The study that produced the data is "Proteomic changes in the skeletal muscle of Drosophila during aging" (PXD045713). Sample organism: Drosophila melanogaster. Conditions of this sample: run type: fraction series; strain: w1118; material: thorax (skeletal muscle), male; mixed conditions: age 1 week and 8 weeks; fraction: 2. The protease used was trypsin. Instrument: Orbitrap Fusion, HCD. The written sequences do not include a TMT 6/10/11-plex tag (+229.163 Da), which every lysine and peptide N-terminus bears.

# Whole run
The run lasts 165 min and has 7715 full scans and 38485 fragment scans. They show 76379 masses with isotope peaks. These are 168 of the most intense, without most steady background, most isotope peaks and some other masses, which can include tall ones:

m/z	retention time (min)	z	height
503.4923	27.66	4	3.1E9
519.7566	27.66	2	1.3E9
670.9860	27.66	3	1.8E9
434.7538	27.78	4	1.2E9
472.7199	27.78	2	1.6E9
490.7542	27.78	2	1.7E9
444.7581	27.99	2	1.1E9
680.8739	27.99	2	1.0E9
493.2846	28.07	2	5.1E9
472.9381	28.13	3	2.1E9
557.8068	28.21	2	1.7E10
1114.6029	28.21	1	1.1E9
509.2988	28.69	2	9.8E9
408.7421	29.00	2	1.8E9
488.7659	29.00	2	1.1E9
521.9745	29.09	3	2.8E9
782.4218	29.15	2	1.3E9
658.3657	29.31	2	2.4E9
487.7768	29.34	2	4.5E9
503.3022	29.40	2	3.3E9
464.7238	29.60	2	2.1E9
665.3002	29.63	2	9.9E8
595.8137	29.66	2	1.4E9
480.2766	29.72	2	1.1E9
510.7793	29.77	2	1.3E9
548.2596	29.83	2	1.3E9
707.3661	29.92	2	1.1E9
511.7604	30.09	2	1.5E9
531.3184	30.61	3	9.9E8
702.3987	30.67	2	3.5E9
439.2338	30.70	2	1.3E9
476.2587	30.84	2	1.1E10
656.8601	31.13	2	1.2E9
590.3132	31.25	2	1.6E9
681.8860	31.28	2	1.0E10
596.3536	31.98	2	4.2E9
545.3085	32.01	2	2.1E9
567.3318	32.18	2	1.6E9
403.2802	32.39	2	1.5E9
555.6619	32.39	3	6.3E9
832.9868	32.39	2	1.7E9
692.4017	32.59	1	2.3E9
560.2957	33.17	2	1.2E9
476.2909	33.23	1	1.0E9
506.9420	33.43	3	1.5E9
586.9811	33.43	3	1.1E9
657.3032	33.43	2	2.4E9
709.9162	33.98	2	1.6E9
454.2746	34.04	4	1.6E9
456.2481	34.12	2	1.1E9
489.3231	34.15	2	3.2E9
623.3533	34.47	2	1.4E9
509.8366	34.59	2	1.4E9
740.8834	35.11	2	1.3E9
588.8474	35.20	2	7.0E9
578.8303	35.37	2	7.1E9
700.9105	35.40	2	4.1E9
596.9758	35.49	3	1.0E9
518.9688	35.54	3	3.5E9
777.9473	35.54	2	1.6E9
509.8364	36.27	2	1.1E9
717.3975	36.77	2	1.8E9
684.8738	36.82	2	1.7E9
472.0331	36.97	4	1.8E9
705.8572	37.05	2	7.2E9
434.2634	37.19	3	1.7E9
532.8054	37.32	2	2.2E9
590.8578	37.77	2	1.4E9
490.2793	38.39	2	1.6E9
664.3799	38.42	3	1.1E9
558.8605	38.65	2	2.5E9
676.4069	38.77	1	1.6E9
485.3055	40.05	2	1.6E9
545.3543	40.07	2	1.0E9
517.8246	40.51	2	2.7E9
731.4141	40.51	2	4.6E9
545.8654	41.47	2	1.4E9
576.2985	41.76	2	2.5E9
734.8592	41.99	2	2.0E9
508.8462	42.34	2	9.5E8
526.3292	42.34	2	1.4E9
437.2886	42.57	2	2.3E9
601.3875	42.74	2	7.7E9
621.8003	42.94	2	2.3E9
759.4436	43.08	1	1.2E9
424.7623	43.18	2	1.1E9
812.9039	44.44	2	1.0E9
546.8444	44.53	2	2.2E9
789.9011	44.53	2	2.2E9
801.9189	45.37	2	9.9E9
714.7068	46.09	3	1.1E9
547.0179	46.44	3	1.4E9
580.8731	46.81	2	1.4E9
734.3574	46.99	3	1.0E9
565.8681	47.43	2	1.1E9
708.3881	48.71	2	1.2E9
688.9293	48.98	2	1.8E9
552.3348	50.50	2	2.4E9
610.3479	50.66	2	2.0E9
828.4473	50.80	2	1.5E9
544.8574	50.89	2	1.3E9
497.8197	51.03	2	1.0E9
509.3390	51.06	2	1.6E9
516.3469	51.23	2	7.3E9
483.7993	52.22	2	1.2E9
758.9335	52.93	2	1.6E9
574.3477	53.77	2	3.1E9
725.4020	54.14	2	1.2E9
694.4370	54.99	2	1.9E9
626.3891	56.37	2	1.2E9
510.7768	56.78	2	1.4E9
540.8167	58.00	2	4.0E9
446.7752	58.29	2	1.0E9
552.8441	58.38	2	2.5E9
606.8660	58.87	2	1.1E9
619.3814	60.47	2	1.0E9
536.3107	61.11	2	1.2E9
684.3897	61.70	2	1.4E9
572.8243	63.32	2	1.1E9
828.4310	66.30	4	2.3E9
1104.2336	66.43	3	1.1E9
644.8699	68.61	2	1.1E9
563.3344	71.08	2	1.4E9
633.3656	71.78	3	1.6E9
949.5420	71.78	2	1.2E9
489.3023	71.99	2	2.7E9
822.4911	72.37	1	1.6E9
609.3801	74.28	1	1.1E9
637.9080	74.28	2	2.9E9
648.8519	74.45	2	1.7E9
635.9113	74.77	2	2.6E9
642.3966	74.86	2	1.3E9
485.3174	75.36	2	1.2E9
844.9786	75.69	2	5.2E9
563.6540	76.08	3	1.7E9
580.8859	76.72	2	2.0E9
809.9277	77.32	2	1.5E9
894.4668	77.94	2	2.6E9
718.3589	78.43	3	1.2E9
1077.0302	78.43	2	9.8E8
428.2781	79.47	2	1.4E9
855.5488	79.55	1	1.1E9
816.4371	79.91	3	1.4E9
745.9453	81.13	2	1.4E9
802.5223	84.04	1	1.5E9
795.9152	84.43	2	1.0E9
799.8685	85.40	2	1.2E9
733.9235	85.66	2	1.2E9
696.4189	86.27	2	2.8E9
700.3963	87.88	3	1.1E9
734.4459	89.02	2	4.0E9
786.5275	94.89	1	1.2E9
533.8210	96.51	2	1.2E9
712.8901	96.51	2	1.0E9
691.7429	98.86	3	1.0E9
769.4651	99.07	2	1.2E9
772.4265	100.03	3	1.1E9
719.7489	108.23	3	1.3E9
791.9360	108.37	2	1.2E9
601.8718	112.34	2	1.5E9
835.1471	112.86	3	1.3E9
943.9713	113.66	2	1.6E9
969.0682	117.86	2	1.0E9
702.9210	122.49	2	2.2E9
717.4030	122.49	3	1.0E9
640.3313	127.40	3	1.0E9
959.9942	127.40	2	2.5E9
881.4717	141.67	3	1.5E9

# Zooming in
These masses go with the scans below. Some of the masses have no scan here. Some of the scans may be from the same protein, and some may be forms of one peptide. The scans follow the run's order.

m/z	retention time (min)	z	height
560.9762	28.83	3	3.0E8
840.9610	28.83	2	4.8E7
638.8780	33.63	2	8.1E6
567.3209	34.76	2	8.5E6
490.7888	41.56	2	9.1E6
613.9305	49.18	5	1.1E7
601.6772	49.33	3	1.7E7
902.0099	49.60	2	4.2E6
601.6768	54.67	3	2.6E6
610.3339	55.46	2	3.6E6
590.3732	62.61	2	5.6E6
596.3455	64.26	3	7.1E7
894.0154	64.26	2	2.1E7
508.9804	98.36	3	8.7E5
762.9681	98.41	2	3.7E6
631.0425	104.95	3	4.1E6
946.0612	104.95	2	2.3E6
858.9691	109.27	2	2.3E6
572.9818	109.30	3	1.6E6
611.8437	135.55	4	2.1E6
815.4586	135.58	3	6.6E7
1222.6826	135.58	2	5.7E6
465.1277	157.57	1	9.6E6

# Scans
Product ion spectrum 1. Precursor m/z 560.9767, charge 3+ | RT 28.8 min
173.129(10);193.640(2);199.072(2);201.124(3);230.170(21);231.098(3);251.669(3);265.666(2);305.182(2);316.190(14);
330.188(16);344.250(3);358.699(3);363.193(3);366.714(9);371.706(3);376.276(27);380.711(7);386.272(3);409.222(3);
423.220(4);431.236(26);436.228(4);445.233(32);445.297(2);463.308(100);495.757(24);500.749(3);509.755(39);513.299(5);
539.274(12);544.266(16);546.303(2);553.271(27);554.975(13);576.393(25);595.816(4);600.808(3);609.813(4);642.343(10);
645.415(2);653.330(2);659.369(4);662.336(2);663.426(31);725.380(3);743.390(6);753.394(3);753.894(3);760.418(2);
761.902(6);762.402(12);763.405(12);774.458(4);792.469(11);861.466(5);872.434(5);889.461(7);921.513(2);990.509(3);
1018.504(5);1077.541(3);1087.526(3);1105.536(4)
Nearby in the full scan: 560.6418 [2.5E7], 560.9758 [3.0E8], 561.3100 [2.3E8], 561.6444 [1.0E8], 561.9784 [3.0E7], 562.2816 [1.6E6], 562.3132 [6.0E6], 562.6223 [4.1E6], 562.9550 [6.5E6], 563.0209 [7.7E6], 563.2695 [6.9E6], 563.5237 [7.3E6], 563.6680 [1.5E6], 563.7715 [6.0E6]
ID: RGSETEESLSK
Chance of being right: 99%
Interpreted peaks: y2 at 463.308, b7(2+) at 509.755, b6(2+) at 445.233, y4 at 663.426, b8(2+) at 553.271, y1 at 376.276, y3 at 576.393, intact tag at 230.170, b4(2+) at 330.188, b8-H2O(2+) at 544.266, p-H2O(3+) at 554.975, y5 at 792.469, internal SL-CO at 173.129, b4-NH3 at 642.343, b6 at 889.461, b5(2+) at 380.711, b5-NH3 at 743.390, b6-NH3 at 872.434, b7 at 1018.504, b3-NH3 at 513.299, a6 at 861.466, b9(2+) at 609.813, b4 at 659.369, b8 at 1105.536, y5-H2O at 774.458, b6-H2O(2+) at 436.228, a7 at 990.509, a8 at 1077.541, internal ET at 231.098, b5-H2O(2+) at 371.706, internal SL at 201.124, b8-H2O at 1087.526, b1 at 386.272, b9-H2O(2+) at 600.808, b7-H2O(2+) at 500.749, b10(2+) at 653.330, y4-H2O at 645.415, y6 at 921.513, y2-H2O at 445.297, b1(2+) at 193.640, b5 at 760.418, b3(2+) at 265.666

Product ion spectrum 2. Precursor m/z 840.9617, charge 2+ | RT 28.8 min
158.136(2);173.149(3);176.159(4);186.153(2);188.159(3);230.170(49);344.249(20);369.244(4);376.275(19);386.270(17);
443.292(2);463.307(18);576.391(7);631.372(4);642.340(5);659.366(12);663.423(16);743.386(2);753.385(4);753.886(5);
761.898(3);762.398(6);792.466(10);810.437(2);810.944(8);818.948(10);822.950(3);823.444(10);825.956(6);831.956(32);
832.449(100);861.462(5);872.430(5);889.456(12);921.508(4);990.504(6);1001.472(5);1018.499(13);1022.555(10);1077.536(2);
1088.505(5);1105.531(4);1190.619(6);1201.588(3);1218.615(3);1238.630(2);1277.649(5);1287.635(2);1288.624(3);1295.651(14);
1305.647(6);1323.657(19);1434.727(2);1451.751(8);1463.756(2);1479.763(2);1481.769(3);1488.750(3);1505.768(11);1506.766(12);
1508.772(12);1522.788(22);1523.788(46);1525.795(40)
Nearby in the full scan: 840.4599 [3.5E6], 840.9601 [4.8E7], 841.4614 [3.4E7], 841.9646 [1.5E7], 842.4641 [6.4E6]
Same neutral mass as scan 1, in a different charge state and at about the same time. The peaks in common include scan 1's b7, b8, y1, y2, y3, y4, y5 and y6.
ID: RGSETEESLSK
Chance of being right: 99%
Interpreted peaks: p-NH3(2+) at 832.449, intact tag at 230.170, p-H2O(2+) at 831.956, y1 at 376.275, y2 at 463.307, b1 at 386.270, y4 at 663.423, y10 at 1295.651, b7 at 1018.499, b6 at 889.456, b4 at 659.366, y7 at 1022.555, y5 at 792.466, y3 at 576.391, a9 at 1190.619, a7 at 990.504, b10 at 1305.647, b7-NH3 at 1001.472, y10-H2O at 1277.649, a6 at 861.462, b6-NH3 at 872.430, b8-NH3 at 1088.505, b4-NH3 at 642.340, y6 at 921.508, a4 at 631.372, b8 at 1105.531, b9 at 1218.615, b9-NH3 at 1201.588, b10-NH3 at 1288.624, a8 at 1077.536, y9 at 1238.630, b10-H2O at 1287.635, b5-NH3 at 743.386, b2 at 443.292

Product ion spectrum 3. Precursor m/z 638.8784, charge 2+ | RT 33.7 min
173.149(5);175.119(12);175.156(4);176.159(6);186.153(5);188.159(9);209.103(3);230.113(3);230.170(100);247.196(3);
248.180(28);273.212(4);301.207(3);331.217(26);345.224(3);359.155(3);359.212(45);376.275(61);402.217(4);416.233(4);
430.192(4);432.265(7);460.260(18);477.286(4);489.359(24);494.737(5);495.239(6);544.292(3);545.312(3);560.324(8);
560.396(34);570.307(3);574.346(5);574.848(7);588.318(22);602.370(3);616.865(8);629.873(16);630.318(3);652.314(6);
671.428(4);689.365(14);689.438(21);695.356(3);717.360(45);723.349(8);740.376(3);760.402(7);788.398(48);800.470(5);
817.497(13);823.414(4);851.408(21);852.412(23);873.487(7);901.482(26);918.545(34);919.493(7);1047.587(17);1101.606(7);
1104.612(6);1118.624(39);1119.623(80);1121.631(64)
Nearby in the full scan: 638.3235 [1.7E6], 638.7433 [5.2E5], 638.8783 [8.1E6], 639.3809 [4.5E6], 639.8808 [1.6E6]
ID: ETQEALK
Chance of being right: 99%
Interpreted peaks: intact tag at 230.170, y1 at 376.275, b5 at 788.398, b4 at 717.360, b1 at 359.212, y3 at 560.396, y6 at 918.545, b6 at 901.482, a1 at 331.217, y2 at 489.359, b3 at 588.318, y4 at 689.438, b2 at 460.260, p-H2O(2+) at 629.873, a4 at 689.365, y5 at 817.497, a3 at 560.324, a2 at 432.265, a5 at 760.402, a6 at 873.487, y5-NH3 at 800.470, y4-H2O at 671.428, internal TQEA at 430.192, b3-H2O at 570.307, internal TQ at 230.113, y4(2+) at 345.224, internal TQE at 359.155

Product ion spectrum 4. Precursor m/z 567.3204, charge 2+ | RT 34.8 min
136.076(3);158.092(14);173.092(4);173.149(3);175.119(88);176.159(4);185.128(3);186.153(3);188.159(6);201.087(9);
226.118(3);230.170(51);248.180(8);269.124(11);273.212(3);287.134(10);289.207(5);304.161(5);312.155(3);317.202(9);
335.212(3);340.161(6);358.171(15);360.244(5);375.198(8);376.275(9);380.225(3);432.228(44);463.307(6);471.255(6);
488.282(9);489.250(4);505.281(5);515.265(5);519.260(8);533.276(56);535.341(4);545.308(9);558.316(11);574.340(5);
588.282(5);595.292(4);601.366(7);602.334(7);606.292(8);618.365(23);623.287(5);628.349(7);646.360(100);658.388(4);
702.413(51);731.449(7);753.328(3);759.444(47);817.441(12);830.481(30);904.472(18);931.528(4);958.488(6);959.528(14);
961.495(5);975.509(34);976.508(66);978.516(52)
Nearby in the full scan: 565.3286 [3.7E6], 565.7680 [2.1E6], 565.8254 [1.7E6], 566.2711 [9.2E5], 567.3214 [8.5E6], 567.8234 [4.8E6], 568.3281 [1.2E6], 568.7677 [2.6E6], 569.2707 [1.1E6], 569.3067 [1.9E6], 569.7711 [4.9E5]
ID: SDTIIAER
Chance of being right: 99%
Interpreted peaks: b4 at 646.360, y1 at 175.119, b3 at 533.276, y6 at 702.413, intact tag at 230.170, b5 at 759.444, b2 at 432.228, b6 at 830.481, a4 at 618.365, y3-NH3 at 358.171, y1-NH3 at 158.092, b7 at 959.528, y7 at 817.441, p-H2O(2+) at 558.316, y2-NH3 at 287.134, y4 at 488.282, b1 at 317.202, internal AE at 201.087, y3 at 375.198, y5 at 601.366, b4-H2O at 628.349, a5 at 731.449, y4-NH3 at 471.255, y2 at 304.161, a1 at 289.207, b3-H2O at 515.265, a3 at 505.281, internal AE-CO at 173.092, a7 at 931.528, internal IA at 185.128

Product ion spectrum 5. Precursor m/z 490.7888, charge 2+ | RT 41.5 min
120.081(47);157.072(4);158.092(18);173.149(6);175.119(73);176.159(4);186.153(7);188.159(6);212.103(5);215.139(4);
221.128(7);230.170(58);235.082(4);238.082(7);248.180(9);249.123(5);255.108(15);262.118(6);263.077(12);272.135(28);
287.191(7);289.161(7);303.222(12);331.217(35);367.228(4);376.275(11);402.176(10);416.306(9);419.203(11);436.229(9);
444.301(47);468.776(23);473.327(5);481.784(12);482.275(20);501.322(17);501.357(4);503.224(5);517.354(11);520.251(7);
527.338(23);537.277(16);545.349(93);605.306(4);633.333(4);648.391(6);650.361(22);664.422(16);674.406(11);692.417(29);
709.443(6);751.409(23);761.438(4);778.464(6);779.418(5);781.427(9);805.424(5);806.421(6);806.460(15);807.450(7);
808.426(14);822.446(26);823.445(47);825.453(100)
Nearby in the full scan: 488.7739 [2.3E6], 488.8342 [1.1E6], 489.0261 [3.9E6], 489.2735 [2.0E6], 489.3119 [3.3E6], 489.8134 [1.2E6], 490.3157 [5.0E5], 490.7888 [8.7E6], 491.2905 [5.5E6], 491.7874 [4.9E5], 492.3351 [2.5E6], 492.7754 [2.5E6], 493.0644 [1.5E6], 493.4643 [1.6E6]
ID: TLTGGFR
Chance of being right: 25%
Interpreted peaks: b3 at 545.349, y1 at 175.119, intact tag at 230.170, imm F at 120.081, b2 at 444.301, b1 at 331.217, b3-H2O at 527.338, y6 at 650.361, p-NH3(2+) at 482.275, y1-NH3 at 158.092, y5 at 537.277, b6 at 806.460, p-H2O(2+) at 481.784, a1 at 303.222, y4-NH3 at 419.203, a3 at 517.354, y4 at 436.229, a2 at 416.306, y5-NH3 at 520.251, a6 at 778.464, internal GGF at 262.118, internal LT at 215.139, y6-NH3 at 633.333

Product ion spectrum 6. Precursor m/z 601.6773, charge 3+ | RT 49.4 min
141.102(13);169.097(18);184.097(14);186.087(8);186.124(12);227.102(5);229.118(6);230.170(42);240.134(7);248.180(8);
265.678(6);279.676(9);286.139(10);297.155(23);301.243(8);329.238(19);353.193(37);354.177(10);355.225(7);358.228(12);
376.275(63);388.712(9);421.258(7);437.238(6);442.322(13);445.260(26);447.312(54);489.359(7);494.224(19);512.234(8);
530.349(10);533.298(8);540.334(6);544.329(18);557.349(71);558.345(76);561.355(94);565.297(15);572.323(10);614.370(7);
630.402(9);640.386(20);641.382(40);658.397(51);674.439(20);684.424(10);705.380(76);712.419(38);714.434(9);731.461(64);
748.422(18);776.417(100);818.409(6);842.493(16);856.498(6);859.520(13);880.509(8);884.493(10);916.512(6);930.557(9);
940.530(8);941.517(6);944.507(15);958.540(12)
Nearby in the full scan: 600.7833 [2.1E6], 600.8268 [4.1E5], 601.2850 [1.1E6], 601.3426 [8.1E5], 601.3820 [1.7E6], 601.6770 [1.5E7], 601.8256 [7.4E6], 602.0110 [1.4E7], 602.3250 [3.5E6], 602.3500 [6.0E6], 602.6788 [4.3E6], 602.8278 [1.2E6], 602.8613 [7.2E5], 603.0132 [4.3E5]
ID: QSLM(+15.99)APAQGLNAK
Chance of being right: 99%
Interpreted peaks: b5 at 776.417, y3 at 561.355, b4 at 705.380, b3 at 558.345, y5 at 731.461, y1 at 376.275, y2 at 447.312, intact tag at 230.170, b4-CH4SO at 641.382, b5-CH4SO at 712.419, b2 at 445.260, internal PAQ at 297.155, y4 at 674.439, internal AP at 169.097, a5 at 748.422, y3-NH3 at 544.329, y6-NH3 at 842.493, b7 at 944.507, y6 at 859.520, internal AP-CO at 141.102, b1 at 358.228, a3 at 530.349, internal PAQG at 354.177, y5-NH3 at 714.434, y7 at 930.557, b7-CH4SO at 880.509, internal QG at 186.087, internal APA at 240.134, a7 at 916.512, b3-H2O at 540.334

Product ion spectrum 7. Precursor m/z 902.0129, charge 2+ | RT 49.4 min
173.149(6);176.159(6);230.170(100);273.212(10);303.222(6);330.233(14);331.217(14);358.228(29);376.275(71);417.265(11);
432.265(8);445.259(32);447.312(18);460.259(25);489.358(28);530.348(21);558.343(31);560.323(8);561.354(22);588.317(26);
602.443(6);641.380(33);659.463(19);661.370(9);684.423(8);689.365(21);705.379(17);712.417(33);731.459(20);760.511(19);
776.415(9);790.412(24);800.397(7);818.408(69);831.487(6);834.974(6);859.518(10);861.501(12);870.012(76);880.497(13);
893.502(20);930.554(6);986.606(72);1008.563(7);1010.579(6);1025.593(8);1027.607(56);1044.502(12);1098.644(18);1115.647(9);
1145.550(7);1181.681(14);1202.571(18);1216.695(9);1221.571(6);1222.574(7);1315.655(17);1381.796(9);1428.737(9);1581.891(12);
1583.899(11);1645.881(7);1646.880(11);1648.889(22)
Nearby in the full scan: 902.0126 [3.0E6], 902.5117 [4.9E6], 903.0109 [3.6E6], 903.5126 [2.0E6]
Same neutral mass as scan 6, in a different charge state and at about the same time. Shared peaks include scan 6's b4, b5, y1, y2, y3, y5, y6 and y7.
ID: QSLM(+15.99)APAQGLNAK
Chance of being right: 99%
Interpreted peaks: intact tag at 230.170, p-CH4SO(2+) at 870.012, y1 at 376.275, y8 at 1027.607, b5-CH4SO at 712.417, b4-CH4SO at 641.380, b2 at 445.259, b3 at 558.343, b1 at 358.228, y3 at 561.354, a3 at 530.348, p-NH3(2+) at 893.502, y5 at 731.459, y9 at 1098.644, y2 at 447.312, b4 at 705.379, y10-CH4SO at 1181.681, a1 at 330.233, a2 at 417.265, y6 at 859.518, b5 at 776.415, y12-CH4SO at 1381.796, b8-CH4SO at 1008.563, y7 at 930.554, y8-NH3 at 1010.579

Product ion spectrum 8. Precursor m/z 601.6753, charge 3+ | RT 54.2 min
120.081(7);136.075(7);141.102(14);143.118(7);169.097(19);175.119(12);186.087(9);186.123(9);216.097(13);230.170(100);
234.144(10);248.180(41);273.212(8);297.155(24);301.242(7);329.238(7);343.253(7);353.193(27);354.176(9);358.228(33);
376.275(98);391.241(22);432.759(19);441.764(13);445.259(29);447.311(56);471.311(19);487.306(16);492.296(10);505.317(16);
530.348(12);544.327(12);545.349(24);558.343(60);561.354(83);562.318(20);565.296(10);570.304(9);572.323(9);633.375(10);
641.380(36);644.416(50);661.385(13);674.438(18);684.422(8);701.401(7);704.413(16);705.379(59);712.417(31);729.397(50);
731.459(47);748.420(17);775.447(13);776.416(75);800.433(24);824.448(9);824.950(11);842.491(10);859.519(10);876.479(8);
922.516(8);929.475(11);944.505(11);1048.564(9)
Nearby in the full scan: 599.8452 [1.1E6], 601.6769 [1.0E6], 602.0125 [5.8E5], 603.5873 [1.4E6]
The same precursor as scan 6, but 5 min later. Shared peaks include that scan's b5, b7, y1, y2, y3, y4, y5 and y6.
ID: QSLM(+15.99)APAQGLNAK
Chance of being right: 99%
Interpreted peaks: intact tag at 230.170, y1 at 376.275, y3 at 561.354, b5 at 776.416, b3 at 558.343, b4 at 705.379, y2 at 447.311, y5 at 731.459, b4-CH4SO at 641.380, b1 at 358.228, b5-CH4SO at 712.417, b2 at 445.259, internal PAQ at 297.155, internal AP at 169.097, y4 at 674.438, a5 at 748.420, internal AP-CO at 141.102, y3-NH3 at 544.327, a3 at 530.348, b7 at 944.505, y6 at 859.519, y6-NH3 at 842.491, internal PAQG at 354.176, internal QG at 186.087

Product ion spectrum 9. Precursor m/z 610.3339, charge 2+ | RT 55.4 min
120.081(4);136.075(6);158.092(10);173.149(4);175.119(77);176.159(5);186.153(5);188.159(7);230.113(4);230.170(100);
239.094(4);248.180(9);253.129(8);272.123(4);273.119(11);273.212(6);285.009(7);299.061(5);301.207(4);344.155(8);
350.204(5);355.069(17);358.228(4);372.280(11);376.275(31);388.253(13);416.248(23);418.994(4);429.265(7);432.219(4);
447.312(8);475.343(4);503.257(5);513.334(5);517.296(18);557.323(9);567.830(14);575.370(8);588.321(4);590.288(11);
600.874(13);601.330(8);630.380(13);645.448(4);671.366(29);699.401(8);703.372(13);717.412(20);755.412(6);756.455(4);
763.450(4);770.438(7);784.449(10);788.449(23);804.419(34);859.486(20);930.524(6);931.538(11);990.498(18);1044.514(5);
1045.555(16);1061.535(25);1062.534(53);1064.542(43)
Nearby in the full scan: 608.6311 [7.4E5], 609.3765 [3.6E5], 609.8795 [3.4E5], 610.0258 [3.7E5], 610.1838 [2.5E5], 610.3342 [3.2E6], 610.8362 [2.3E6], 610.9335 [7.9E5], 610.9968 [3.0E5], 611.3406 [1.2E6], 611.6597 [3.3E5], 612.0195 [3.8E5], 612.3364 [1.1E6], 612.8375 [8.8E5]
ID: WTLSAAADR
Chance of being right: 99%
Interpreted peaks: intact tag at 230.170, y1 at 175.119, y8 at 804.419, b5 at 788.449, b1 at 416.248, b4 at 717.412, b6 at 859.486, b2 at 517.296, b8 at 1045.555, a1 at 388.253, y7 at 703.372, b3 at 630.380, y2-NH3 at 273.119, y6 at 590.288, y1-NH3 at 158.092, b4-H2O at 699.401, y3-NH3 at 344.155, p-H2O(2+) at 601.330, b5-H2O at 770.438, b7 at 930.524, y5 at 503.257, internal SAA at 230.113, y4 at 432.219

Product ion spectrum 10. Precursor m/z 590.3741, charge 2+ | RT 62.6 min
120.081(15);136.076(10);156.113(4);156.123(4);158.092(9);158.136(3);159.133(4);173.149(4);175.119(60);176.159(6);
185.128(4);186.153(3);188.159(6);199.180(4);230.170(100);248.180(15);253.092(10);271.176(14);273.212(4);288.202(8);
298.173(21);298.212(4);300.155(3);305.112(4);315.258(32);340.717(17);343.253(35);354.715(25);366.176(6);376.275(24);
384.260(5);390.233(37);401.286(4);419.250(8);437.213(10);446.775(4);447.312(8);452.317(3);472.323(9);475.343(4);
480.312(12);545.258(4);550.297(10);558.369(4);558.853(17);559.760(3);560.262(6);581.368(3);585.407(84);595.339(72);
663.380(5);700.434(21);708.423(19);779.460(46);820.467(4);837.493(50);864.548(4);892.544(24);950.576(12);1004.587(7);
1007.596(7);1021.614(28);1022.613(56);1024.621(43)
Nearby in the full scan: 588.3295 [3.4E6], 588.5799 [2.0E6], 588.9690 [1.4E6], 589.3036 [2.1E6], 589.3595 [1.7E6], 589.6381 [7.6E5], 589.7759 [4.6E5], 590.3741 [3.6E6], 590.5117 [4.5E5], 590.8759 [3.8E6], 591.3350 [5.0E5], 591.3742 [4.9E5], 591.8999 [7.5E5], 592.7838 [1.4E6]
ID: IHDIALLR
Chance of being right: 99%
Interpreted peaks: intact tag at 230.170, y5 at 585.407, b3 at 595.339, y1 at 175.119, y7 at 837.493, b5 at 779.460, b5(2+) at 390.233, b1 at 343.253, a1 at 315.258, b4(2+) at 354.715, b6 at 892.544, y6 at 700.434, b4 at 708.423, y2-NH3 at 271.176, b2 at 480.312, internal HDIA at 437.213, internal HD at 253.092, y1-NH3 at 158.092, y4 at 472.323, y7(2+) at 419.250, y2 at 288.202, internal HDI at 366.176, y3-NH3 at 384.260, y7-NH3 at 820.467, y3 at 401.286, b6(2+) at 446.775, a6 at 864.548, internal IA at 185.128, internal IAL at 298.212, a2 at 452.317, internal DIA at 300.155, p-H2O(2+) at 581.368

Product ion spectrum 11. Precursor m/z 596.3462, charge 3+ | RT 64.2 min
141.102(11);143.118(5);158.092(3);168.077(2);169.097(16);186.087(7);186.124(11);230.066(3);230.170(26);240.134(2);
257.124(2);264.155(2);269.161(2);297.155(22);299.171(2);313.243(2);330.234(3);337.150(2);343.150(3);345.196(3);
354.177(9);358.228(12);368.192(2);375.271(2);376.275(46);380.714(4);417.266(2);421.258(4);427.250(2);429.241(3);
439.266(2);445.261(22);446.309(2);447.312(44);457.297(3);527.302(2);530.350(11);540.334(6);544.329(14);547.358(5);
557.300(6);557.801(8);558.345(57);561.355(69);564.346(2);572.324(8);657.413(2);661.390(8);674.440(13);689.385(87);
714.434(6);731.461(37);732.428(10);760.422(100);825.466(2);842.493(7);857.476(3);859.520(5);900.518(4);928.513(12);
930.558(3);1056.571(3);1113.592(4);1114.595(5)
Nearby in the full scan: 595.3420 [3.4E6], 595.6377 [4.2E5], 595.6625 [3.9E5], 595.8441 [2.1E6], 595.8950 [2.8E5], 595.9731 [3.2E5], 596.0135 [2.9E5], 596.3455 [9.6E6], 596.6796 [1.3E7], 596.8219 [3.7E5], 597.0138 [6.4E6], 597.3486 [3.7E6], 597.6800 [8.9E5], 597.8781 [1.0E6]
Relative to scan 8, this peptide measures about 15.99 Da lighter. The peaks in common include scan 8's b2, b3, y1, y2, y3, y4, y5 and y6. Shifted by that mass: scan 8's b4 to 689.385, b5 to 760.422, b7 to 928.513.
ID: QSLMAPAQGLNAK
Chance of being right: 99%
Interpreted peaks: b5 at 760.422, b4 at 689.385, y3 at 561.355, b3 at 558.345, y1 at 376.275, y2 at 447.312, y5 at 731.461, intact tag at 230.170, b2 at 445.261, internal PAQ at 297.155, internal AP at 169.097, y3-NH3 at 544.329, y4 at 674.440, b7 at 928.513, b1 at 358.228, internal AP-CO at 141.102, a3 at 530.350, a5 at 732.428, internal PAQG at 354.177, a4 at 661.390, y6-NH3 at 842.493, internal QG at 186.087, b3-H2O at 540.334, y5-NH3 at 714.434, y6 at 859.520, a7 at 900.518, b9 at 1113.592, a1 at 330.234, y7 at 930.558, b6 at 857.476, internal QG-CO at 158.092, b8 at 1056.571, a2 at 417.266, internal APAQ at 368.192, b2-H2O at 427.250, internal QGL at 299.171, internal APA at 240.134, y4-NH3 at 657.413, internal AQG at 257.124

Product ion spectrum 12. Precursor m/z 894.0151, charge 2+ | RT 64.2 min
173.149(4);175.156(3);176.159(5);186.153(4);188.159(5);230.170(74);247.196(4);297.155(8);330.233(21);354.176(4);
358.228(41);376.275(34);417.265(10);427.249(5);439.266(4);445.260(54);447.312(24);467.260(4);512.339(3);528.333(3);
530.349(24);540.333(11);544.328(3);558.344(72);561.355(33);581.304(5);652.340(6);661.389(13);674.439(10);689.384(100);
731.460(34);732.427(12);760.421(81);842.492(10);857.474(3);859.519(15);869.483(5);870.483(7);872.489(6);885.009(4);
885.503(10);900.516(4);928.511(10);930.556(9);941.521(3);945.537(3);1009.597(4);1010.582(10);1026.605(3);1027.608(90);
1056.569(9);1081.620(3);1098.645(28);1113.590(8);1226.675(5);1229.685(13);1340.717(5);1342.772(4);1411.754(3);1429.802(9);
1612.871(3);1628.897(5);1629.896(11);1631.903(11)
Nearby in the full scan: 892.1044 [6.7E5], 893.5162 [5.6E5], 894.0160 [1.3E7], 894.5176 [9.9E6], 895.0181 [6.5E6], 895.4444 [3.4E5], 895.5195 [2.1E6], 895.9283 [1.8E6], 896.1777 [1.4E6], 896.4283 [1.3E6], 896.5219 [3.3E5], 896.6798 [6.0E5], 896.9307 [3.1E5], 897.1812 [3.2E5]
The same neutral mass as scan 11, at another charge and at about the same time. The peaks in common include scan 11's b9, y1, y2, y3, y4, y5, y6 and y7.
ID: QSLMAPAQGLNAK
Chance of being right: 99%
Interpreted peaks: b4 at 689.384, y8 at 1027.608, b5 at 760.421, intact tag at 230.170, b3 at 558.344, b2 at 445.260, b1 at 358.228, y1 at 376.275, y5 at 731.460, y3 at 561.355, y9 at 1098.645, y2 at 447.312, a3 at 530.349, a1 at 330.233, y6 at 859.519, a4 at 661.389, y10 at 1229.685, a5 at 732.427, b3-H2O at 540.333, p-NH3(2+) at 885.503, a2 at 417.265, y4 at 674.439, b7 at 928.511, y8-NH3 at 1010.582, y6-NH3 at 842.492, y7 at 930.556, y12 at 1429.802, b8 at 1056.569, internal PAQ at 297.155, b9 at 1113.590, internal PAQGLN at 581.304, b2-H2O at 427.249, b11 at 1340.717, b10 at 1226.675, internal PAQG at 354.176, y11 at 1342.772, p-H2O(2+) at 885.009, a7 at 900.516, internal PAQGL at 467.260, b6 at 857.474, y9-NH3 at 1081.620, y3-NH3 at 544.328, b12 at 1411.754

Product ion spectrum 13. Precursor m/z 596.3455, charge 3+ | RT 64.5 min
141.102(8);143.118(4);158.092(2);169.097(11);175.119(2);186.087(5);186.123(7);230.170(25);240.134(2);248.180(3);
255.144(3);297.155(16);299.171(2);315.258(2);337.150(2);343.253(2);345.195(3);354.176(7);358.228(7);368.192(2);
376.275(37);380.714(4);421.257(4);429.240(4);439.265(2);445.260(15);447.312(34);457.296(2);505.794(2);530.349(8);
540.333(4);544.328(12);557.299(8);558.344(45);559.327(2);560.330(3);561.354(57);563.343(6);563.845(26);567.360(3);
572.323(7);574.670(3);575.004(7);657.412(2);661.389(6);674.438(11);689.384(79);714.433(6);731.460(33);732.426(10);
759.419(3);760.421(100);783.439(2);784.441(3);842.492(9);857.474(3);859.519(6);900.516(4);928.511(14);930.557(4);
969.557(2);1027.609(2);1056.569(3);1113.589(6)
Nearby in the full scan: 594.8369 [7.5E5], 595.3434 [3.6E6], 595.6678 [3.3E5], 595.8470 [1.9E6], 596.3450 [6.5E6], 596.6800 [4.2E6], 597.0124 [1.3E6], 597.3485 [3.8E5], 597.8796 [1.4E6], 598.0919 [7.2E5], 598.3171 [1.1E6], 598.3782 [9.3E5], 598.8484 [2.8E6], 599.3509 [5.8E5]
Same neutral mass as scan 12, in a different charge state and at about the same time. The peaks in common include that scan's y1, y2, y3, y4, y5, y6, y7 and y8.
ID: QSLMAPAQGLNAK
Chance of being right: 99%
Interpreted peaks: b5 at 760.421, b4 at 689.384, y3 at 561.354, b3 at 558.344, y1 at 376.275, y2 at 447.312, y5 at 731.460, intact tag at 230.170, internal PAQ at 297.155, b2 at 445.260, b7 at 928.511, y3-NH3 at 544.328, y4 at 674.438, internal AP at 169.097, a5 at 732.426, y6-NH3 at 842.492, internal AP-CO at 141.102, a3 at 530.349, b1 at 358.228, internal PAQG at 354.176, a4 at 661.389, b9 at 1113.589, y6 at 859.519, y5-NH3 at 714.433, internal QG at 186.087, b3-H2O at 540.333, a7 at 900.516, y7 at 930.557, b8 at 1056.569, b6 at 857.474, internal QG-CO at 158.092, y8 at 1027.609, internal APA at 240.134, internal QGL at 299.171, y4-NH3 at 657.412, internal APAQ at 368.192, y8-NH3(2+) at 505.794

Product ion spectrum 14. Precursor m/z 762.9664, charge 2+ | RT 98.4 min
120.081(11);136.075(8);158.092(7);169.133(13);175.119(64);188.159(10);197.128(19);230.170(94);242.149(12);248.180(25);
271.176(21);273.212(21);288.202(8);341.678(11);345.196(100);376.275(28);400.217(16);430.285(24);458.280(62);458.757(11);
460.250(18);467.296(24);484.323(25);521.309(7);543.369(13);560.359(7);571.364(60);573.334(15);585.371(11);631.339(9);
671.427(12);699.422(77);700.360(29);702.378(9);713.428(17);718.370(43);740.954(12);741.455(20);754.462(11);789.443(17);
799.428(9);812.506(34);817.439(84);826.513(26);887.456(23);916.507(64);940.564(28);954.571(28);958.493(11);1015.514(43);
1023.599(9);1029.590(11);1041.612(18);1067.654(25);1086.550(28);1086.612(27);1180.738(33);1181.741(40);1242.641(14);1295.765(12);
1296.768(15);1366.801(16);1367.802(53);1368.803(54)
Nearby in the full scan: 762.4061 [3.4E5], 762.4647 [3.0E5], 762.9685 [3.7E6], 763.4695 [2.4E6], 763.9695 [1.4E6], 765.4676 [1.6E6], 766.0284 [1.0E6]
ID: DLLQLQTPVIR
Chance of being right: 99%
Interpreted peaks: b1 at 345.196, intact tag at 230.170, b4 at 699.422, y1 at 175.119, b2 at 458.280, b3 at 571.364, y10 13C at 1181.741, b5 at 812.506, y10 at 1180.738, b6 at 940.564, y8 at 954.571, y7 at 826.513, y4 at 484.323, y9 at 1067.654, a2 at 430.285, y4-NH3 at 467.296, y2-NH3 at 271.176, internal PV at 197.128, b7 at 1041.612, y6 at 713.428, internal PV-CO at 169.133, a3 at 543.369, a4 at 671.427, internal LQ at 242.149, p-NH3(2+) at 754.462, y5 at 585.371, b7-H2O at 1023.599, y2 at 288.202, y1-NH3 at 158.092

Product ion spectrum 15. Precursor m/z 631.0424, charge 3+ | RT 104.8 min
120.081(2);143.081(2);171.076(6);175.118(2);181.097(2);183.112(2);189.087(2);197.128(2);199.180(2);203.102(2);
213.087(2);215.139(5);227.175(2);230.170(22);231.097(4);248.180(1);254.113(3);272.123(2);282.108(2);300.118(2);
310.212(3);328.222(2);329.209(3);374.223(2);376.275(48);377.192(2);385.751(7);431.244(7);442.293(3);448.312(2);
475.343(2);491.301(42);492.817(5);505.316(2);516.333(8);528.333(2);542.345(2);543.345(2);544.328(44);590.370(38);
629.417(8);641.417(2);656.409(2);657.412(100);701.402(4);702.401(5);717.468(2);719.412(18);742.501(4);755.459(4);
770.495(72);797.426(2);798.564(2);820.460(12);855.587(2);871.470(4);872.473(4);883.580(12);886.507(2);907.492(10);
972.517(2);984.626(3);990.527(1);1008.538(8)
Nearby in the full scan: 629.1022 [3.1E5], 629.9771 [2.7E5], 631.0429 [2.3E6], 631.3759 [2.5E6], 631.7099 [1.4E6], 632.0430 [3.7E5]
ID: GSGLLLLTSTEVDK
Chance of being right: 99%
Interpreted peaks: b5 at 657.412, b6 at 770.495, y1 at 376.275, b4 at 544.328, y2 at 491.301, y3 at 590.370, intact tag at 230.170, y4 at 719.412, b7 at 883.580, y5 at 820.460, y6 at 907.492, a4 at 516.333, a5 at 629.417, y7 at 1008.538, b3 at 431.244, internal TS-H2O at 171.076, internal LT at 215.139, a6 at 742.501, y4-H2O at 701.402, internal TE at 231.097, b8 at 984.626, internal LLT-H2O at 310.212, internal LT-H2O at 197.128, internal LL-CO at 199.180, internal LL at 227.175, internal TE-CO at 203.102, internal TS at 189.087, b2 at 374.223, internal TE-H2O at 213.087, a7 at 855.587, internal LLT at 328.222, y7-H2O at 990.527

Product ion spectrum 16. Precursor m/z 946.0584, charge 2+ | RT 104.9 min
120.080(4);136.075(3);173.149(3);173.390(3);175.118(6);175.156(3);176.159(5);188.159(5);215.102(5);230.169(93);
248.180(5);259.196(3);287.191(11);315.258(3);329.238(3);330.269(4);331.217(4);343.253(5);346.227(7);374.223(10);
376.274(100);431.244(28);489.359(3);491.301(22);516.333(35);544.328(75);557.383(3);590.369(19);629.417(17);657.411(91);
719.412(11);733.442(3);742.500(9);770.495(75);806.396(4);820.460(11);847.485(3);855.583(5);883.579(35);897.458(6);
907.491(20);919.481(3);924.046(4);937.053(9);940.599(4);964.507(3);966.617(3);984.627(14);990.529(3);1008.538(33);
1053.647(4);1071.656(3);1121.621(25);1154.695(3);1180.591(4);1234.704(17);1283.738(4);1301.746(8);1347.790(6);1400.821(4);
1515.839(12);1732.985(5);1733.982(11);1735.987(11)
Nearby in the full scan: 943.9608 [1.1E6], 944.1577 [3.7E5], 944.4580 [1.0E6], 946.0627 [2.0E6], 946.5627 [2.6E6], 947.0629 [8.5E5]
Same neutral mass as scan 15, at another charge and at about the same time. The peaks in common include scan 15's b8, y1, y2, y3, y4, y5, y6 and y7.
ID: GSGLLLLTSTEVDK
Chance of being right: 99%
Interpreted peaks: y1 at 376.274, intact tag at 230.169, b5 at 657.411, b4 at 544.328, b6 at 770.495, a4 at 516.333, b7 at 883.579, y7 at 1008.538, b3 at 431.244, y8 at 1121.621, y2 at 491.301, y6 at 907.491, y3 at 590.369, a5 at 629.417, y9 at 1234.704, b8 at 984.627, b13 at 1515.839, y5 at 820.460, b1 at 287.191, y4 at 719.412, b2 at 374.223, a6 at 742.500, p-H2O(2+) at 937.053, b11 at 1301.746, a2 at 346.227, y10 at 1347.790, internal VD at 215.102, a7 at 855.583, b11-H2O at 1283.738, b12 at 1400.821, b9-H2O at 1053.647, b8-H2O at 966.617, b10-H2O at 1154.695, y7-H2O at 990.529, a1 at 259.196, b9 at 1071.656

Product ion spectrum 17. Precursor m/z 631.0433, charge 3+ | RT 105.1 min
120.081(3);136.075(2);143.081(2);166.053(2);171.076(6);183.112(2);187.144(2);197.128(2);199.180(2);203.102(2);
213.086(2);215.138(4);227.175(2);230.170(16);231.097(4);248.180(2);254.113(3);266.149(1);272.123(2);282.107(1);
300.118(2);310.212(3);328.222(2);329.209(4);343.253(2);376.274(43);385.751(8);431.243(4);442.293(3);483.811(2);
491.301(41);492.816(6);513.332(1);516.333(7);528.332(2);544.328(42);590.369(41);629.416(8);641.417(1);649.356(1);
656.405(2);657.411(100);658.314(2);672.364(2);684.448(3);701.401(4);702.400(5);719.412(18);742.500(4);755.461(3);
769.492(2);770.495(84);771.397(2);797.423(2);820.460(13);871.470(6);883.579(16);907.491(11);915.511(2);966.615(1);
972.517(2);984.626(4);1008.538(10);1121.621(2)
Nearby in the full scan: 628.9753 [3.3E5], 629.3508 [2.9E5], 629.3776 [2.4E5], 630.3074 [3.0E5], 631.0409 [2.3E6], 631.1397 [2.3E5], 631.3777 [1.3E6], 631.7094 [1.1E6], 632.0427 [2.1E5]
The same precursor as scan 15 and at about the same time. Recurring here: scan 15's b8, y1, y2, y3, y4, y5, y6 and y7.
ID: GSGLLLLTSTEVDK
Chance of being right: 99%
Interpreted peaks: b5 at 657.411, b6 at 770.495, y1 at 376.274, b4 at 544.328, y3 at 590.369, y2 at 491.301, y4 at 719.412, b7 at 883.579, intact tag at 230.170, y5 at 820.460, y6 at 907.491, y7 at 1008.538, a5 at 629.416, a4 at 516.333, b3 at 431.243, internal LT at 215.138, y4-H2O at 701.401, a6 at 742.500, b8 at 984.626, internal TE at 231.097, internal LLT-H2O at 310.212, internal LT-H2O at 197.128, internal TE-CO at 203.102, internal LT-CO at 187.144, y8 at 1121.621, internal LL at 227.175, internal LL-CO at 199.180, internal LLT at 328.222, internal TE-H2O at 213.086, b8-H2O at 966.615

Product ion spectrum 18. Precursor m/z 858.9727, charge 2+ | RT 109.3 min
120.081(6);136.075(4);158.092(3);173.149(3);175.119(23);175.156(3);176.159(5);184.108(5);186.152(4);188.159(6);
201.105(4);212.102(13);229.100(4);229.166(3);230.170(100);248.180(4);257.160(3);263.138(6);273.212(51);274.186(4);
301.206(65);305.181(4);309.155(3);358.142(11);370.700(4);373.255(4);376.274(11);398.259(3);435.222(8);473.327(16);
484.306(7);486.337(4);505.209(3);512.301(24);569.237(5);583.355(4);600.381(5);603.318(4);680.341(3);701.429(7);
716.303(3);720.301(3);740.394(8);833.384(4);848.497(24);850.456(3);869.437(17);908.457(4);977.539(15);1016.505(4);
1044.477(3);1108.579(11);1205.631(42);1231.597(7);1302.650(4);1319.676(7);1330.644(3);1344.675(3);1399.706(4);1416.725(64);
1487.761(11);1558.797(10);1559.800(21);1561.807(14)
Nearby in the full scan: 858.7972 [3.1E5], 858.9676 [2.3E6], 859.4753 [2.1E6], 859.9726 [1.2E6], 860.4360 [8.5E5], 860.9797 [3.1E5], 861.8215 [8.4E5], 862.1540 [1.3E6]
ID: APNPMEFTNLVVR
Chance of being right: 90%
Interpreted peaks: intact tag at 230.170, b1 at 301.206, y12 at 1416.725, a1 at 273.212, y10 at 1205.631, y7 at 848.497, b3 at 512.301, y1 at 175.119, b6 at 869.437, y8 at 977.539, internal PN at 212.102, internal PME at 358.142, y9 at 1108.579, b5 at 740.394, b9 at 1231.597, y11 at 1319.676, a3 at 484.306, y6 at 701.429, imm F at 120.081, internal PNPME at 569.237, y5 at 600.381, internal PN-CO at 184.108, b7 at 1016.505, internal PM-CO at 201.105, y2 at 274.186, y12-NH3 at 1399.706, y10(2+) at 603.318, y11-NH3 at 1302.650, y5-NH3 at 583.355, y4 at 486.337, internal PM at 229.100, y3 at 373.255, p-NH3(2+) at 850.456, y1-NH3 at 158.092, internal PMEF at 505.209, internal PMEFTN at 720.301, b10 at 1344.675, b2 at 398.259, internal PNPMEF at 716.303, y2-NH3 at 257.160, internal PNP at 309.155

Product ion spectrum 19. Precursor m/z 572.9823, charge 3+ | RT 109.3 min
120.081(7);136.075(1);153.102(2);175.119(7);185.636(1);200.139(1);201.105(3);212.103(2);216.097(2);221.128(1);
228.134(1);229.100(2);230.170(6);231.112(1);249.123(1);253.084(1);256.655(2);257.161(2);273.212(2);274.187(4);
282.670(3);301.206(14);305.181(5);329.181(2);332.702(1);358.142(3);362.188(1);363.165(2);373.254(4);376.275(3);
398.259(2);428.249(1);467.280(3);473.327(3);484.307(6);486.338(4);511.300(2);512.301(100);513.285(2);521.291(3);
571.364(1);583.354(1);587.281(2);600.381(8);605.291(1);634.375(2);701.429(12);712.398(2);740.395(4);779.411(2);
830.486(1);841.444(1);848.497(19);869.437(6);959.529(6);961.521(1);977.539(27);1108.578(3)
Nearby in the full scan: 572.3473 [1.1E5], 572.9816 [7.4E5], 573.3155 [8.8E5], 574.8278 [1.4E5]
The same neutral mass as scan 18, at another charge and at about the same time. The peaks in common include scan 18's y2, y3, y4, y5, y6, y7, y8 and y9.
ID: APNPMEFTNLVVR
Chance of being right: 99%
Interpreted peaks: b3 at 512.301, y8 at 977.539, y7 at 848.497, b1 at 301.206, y6 at 701.429, y5 at 600.381, y1 at 175.119, imm F at 120.081, a3 at 484.307, y8-H2O at 959.529, b6 at 869.437, intact tag at 230.170, y4 at 486.338, y3 at 373.254, b5 at 740.395, y2 at 274.187, internal PM-CO at 201.105, y9 at 1108.578, internal PME at 358.142, b2 at 398.259, internal TNL at 329.181, a5 at 712.398, internal TN at 216.097, a1 at 273.212, internal PM at 229.100, internal FTN at 363.165, internal PN at 212.103, y2-NH3 at 257.161, internal FT at 249.123, a6 at 841.444, y5-NH3 at 583.354, y7-H2O at 830.486, internal NL at 228.134, internal NL-CO at 200.139, internal FT-H2O at 231.112, internal FT-CO at 221.128, internal TNLV at 428.249

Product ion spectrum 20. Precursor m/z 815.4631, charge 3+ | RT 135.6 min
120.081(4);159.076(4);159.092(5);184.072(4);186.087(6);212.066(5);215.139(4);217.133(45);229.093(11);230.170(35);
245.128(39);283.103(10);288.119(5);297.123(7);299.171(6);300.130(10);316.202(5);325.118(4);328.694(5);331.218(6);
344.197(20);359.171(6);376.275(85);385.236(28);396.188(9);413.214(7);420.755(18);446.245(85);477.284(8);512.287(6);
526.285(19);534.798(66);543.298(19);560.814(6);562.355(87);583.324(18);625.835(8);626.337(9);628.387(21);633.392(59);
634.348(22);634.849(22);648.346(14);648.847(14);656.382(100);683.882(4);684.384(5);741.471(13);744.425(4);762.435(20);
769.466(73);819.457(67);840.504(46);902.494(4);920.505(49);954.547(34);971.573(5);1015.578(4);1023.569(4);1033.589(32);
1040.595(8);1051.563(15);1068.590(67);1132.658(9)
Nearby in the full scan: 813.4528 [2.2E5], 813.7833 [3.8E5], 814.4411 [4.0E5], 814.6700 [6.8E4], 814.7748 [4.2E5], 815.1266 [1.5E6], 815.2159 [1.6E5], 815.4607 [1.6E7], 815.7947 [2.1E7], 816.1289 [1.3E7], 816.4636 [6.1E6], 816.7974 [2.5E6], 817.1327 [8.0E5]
ID: TDPILANNPFVLTGEAWK
Chance of being right: 90%
Interpreted peaks: b4 at 656.382, y2 at 562.355, y1 at 376.275, b2 at 446.245, b5 at 769.466, b8 at 1068.590, y5 at 819.457, y3 at 633.392, y6 at 920.505, b6 at 840.504, internal PF-CO at 217.133, internal PF at 245.128, intact tag at 230.170, b7 at 954.547, y7 at 1033.589, a4 at 628.387, y4 at 762.435, internal PFV at 344.197, b3 at 543.298, b8-NH3 at 1051.563, a5 at 741.471, internal NN at 229.093, internal ANN at 300.130, y8 at 1132.658, a8 at 1040.595, internal LANN at 413.214, b1 at 331.218, internal LAN at 299.171, internal AN at 186.087, internal NPF at 359.171, imm W at 159.092, internal TGE at 288.119, y7-H2O at 1015.578, internal LT at 215.139, y6-H2O at 902.494, y4-H2O at 744.425, imm F at 120.081, internal TG at 159.076

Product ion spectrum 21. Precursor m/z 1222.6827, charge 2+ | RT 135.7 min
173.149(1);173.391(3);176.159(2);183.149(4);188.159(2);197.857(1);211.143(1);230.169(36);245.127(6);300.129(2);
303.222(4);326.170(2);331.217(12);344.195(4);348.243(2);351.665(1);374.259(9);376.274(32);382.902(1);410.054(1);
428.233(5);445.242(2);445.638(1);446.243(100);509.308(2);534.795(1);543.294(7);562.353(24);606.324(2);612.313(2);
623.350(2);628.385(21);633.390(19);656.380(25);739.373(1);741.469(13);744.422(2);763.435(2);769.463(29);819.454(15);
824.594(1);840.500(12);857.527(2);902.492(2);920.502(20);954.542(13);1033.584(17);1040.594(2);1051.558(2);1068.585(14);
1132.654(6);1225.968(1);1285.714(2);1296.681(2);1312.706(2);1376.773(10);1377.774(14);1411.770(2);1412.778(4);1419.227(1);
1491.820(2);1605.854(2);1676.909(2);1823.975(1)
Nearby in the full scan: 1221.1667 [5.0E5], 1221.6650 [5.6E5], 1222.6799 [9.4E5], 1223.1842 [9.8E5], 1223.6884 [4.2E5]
Same neutral mass as scan 20, at another charge and at about the same time. Recurring here: scan 20's b8, y1, y2, y3, y5, y6, y7 and y8.
ID: TDPILANNPFVLTGEAWK
Chance of being right: 99%
Interpreted peaks: b2 at 446.243, intact tag at 230.169, y1 at 376.274, b5 at 769.463, b4 at 656.380, y2 at 562.353, a4 at 628.385, y6 at 920.502, y3 at 633.390, y7 at 1033.584, y5 at 819.454, b8 at 1068.585, y10 13C at 1377.774, b7 at 954.542, a5 at 741.469, b6 at 840.500, b1 at 331.217, y10 at 1376.773, b3 at 543.294, internal PF at 245.127, y8 at 1132.654, b2-H2O at 428.233, internal PFV at 344.195, a1 at 303.222, internal PI-CO at 183.149, b8-NH3 at 1051.558, a8 at 1040.594, y6-H2O at 902.492, internal PILAN at 509.308, internal ANN at 300.129, b10 at 1312.706, internal DPI at 326.170, internal PILANN at 623.350, b11 at 1411.770, y4-H2O at 744.422, internal PI at 211.143

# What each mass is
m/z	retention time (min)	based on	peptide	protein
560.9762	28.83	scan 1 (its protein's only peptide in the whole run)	RGSETEESLSK	oya (rests on one peptide)
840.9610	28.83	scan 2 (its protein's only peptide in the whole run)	RGSETEESLSK	oya (rests on one peptide)
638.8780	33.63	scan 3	ETQEALK	Cyp9b1
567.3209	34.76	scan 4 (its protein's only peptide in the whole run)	SDTIIAER	mRNA-cap (rests on one peptide)
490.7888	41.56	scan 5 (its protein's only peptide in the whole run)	TLTGGFR (only a guess)	Nf-YC, if the peptide is right (rests on one peptide)
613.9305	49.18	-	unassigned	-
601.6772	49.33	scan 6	QSLM(+15.99)APAQGLNAK	Cyp28d1
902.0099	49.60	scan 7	QSLM(+15.99)APAQGLNAK	Cyp28d1
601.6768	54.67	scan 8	QSLM(+15.99)APAQGLNAK	Cyp28d1
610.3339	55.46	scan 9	WTLSAAADR	Cyp9b1
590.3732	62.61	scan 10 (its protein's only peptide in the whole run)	IHDIALLR	Sp7 (rests on one peptide)
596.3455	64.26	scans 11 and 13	QSLMAPAQGLNAK	Cyp28d1
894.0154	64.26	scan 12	QSLMAPAQGLNAK	Cyp28d1
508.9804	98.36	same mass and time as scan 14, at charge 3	DLLQLQTPVIR	Vps13D
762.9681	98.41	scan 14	DLLQLQTPVIR	Vps13D
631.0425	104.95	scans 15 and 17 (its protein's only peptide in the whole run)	GSGLLLLTSTEVDK	eIF2A (rests on one peptide)
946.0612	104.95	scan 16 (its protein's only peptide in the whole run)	GSGLLLLTSTEVDK	eIF2A (rests on one peptide)
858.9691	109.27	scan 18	APNPMEFTNLVVR	Vps13D
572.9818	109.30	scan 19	APNPMEFTNLVVR	Vps13D
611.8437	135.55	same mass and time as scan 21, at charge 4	TDPILANNPFVLTGEAWK	Cyp28d1
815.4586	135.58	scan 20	TDPILANNPFVLTGEAWK	Cyp28d1
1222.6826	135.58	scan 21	TDPILANNPFVLTGEAWK	Cyp28d1
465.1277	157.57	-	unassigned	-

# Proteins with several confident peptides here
- Scans 3 and 9: 2 peptides of Cytochrome P450 9b1 (Cyp9b1, Q9V4I0). These scans cover residues 336-342 and 368-376 of its 505 residues.
- Scans 6, 7, 8, 11, 12, 13, 20 and 21: 2 peptides of Probable cytochrome P450 28d1 (Cyp28d1, Q9VMT5). These scans cover residues 116-133 and 169-181 of its 502 residues.
- Scans 14, 18 and 19: 2 peptides of Intermembrane lipid transfer protein Vps13D (Vps13D, Q9VU08). These scans cover residues 1789-1799 and 3223-3235 of its 3919 residues.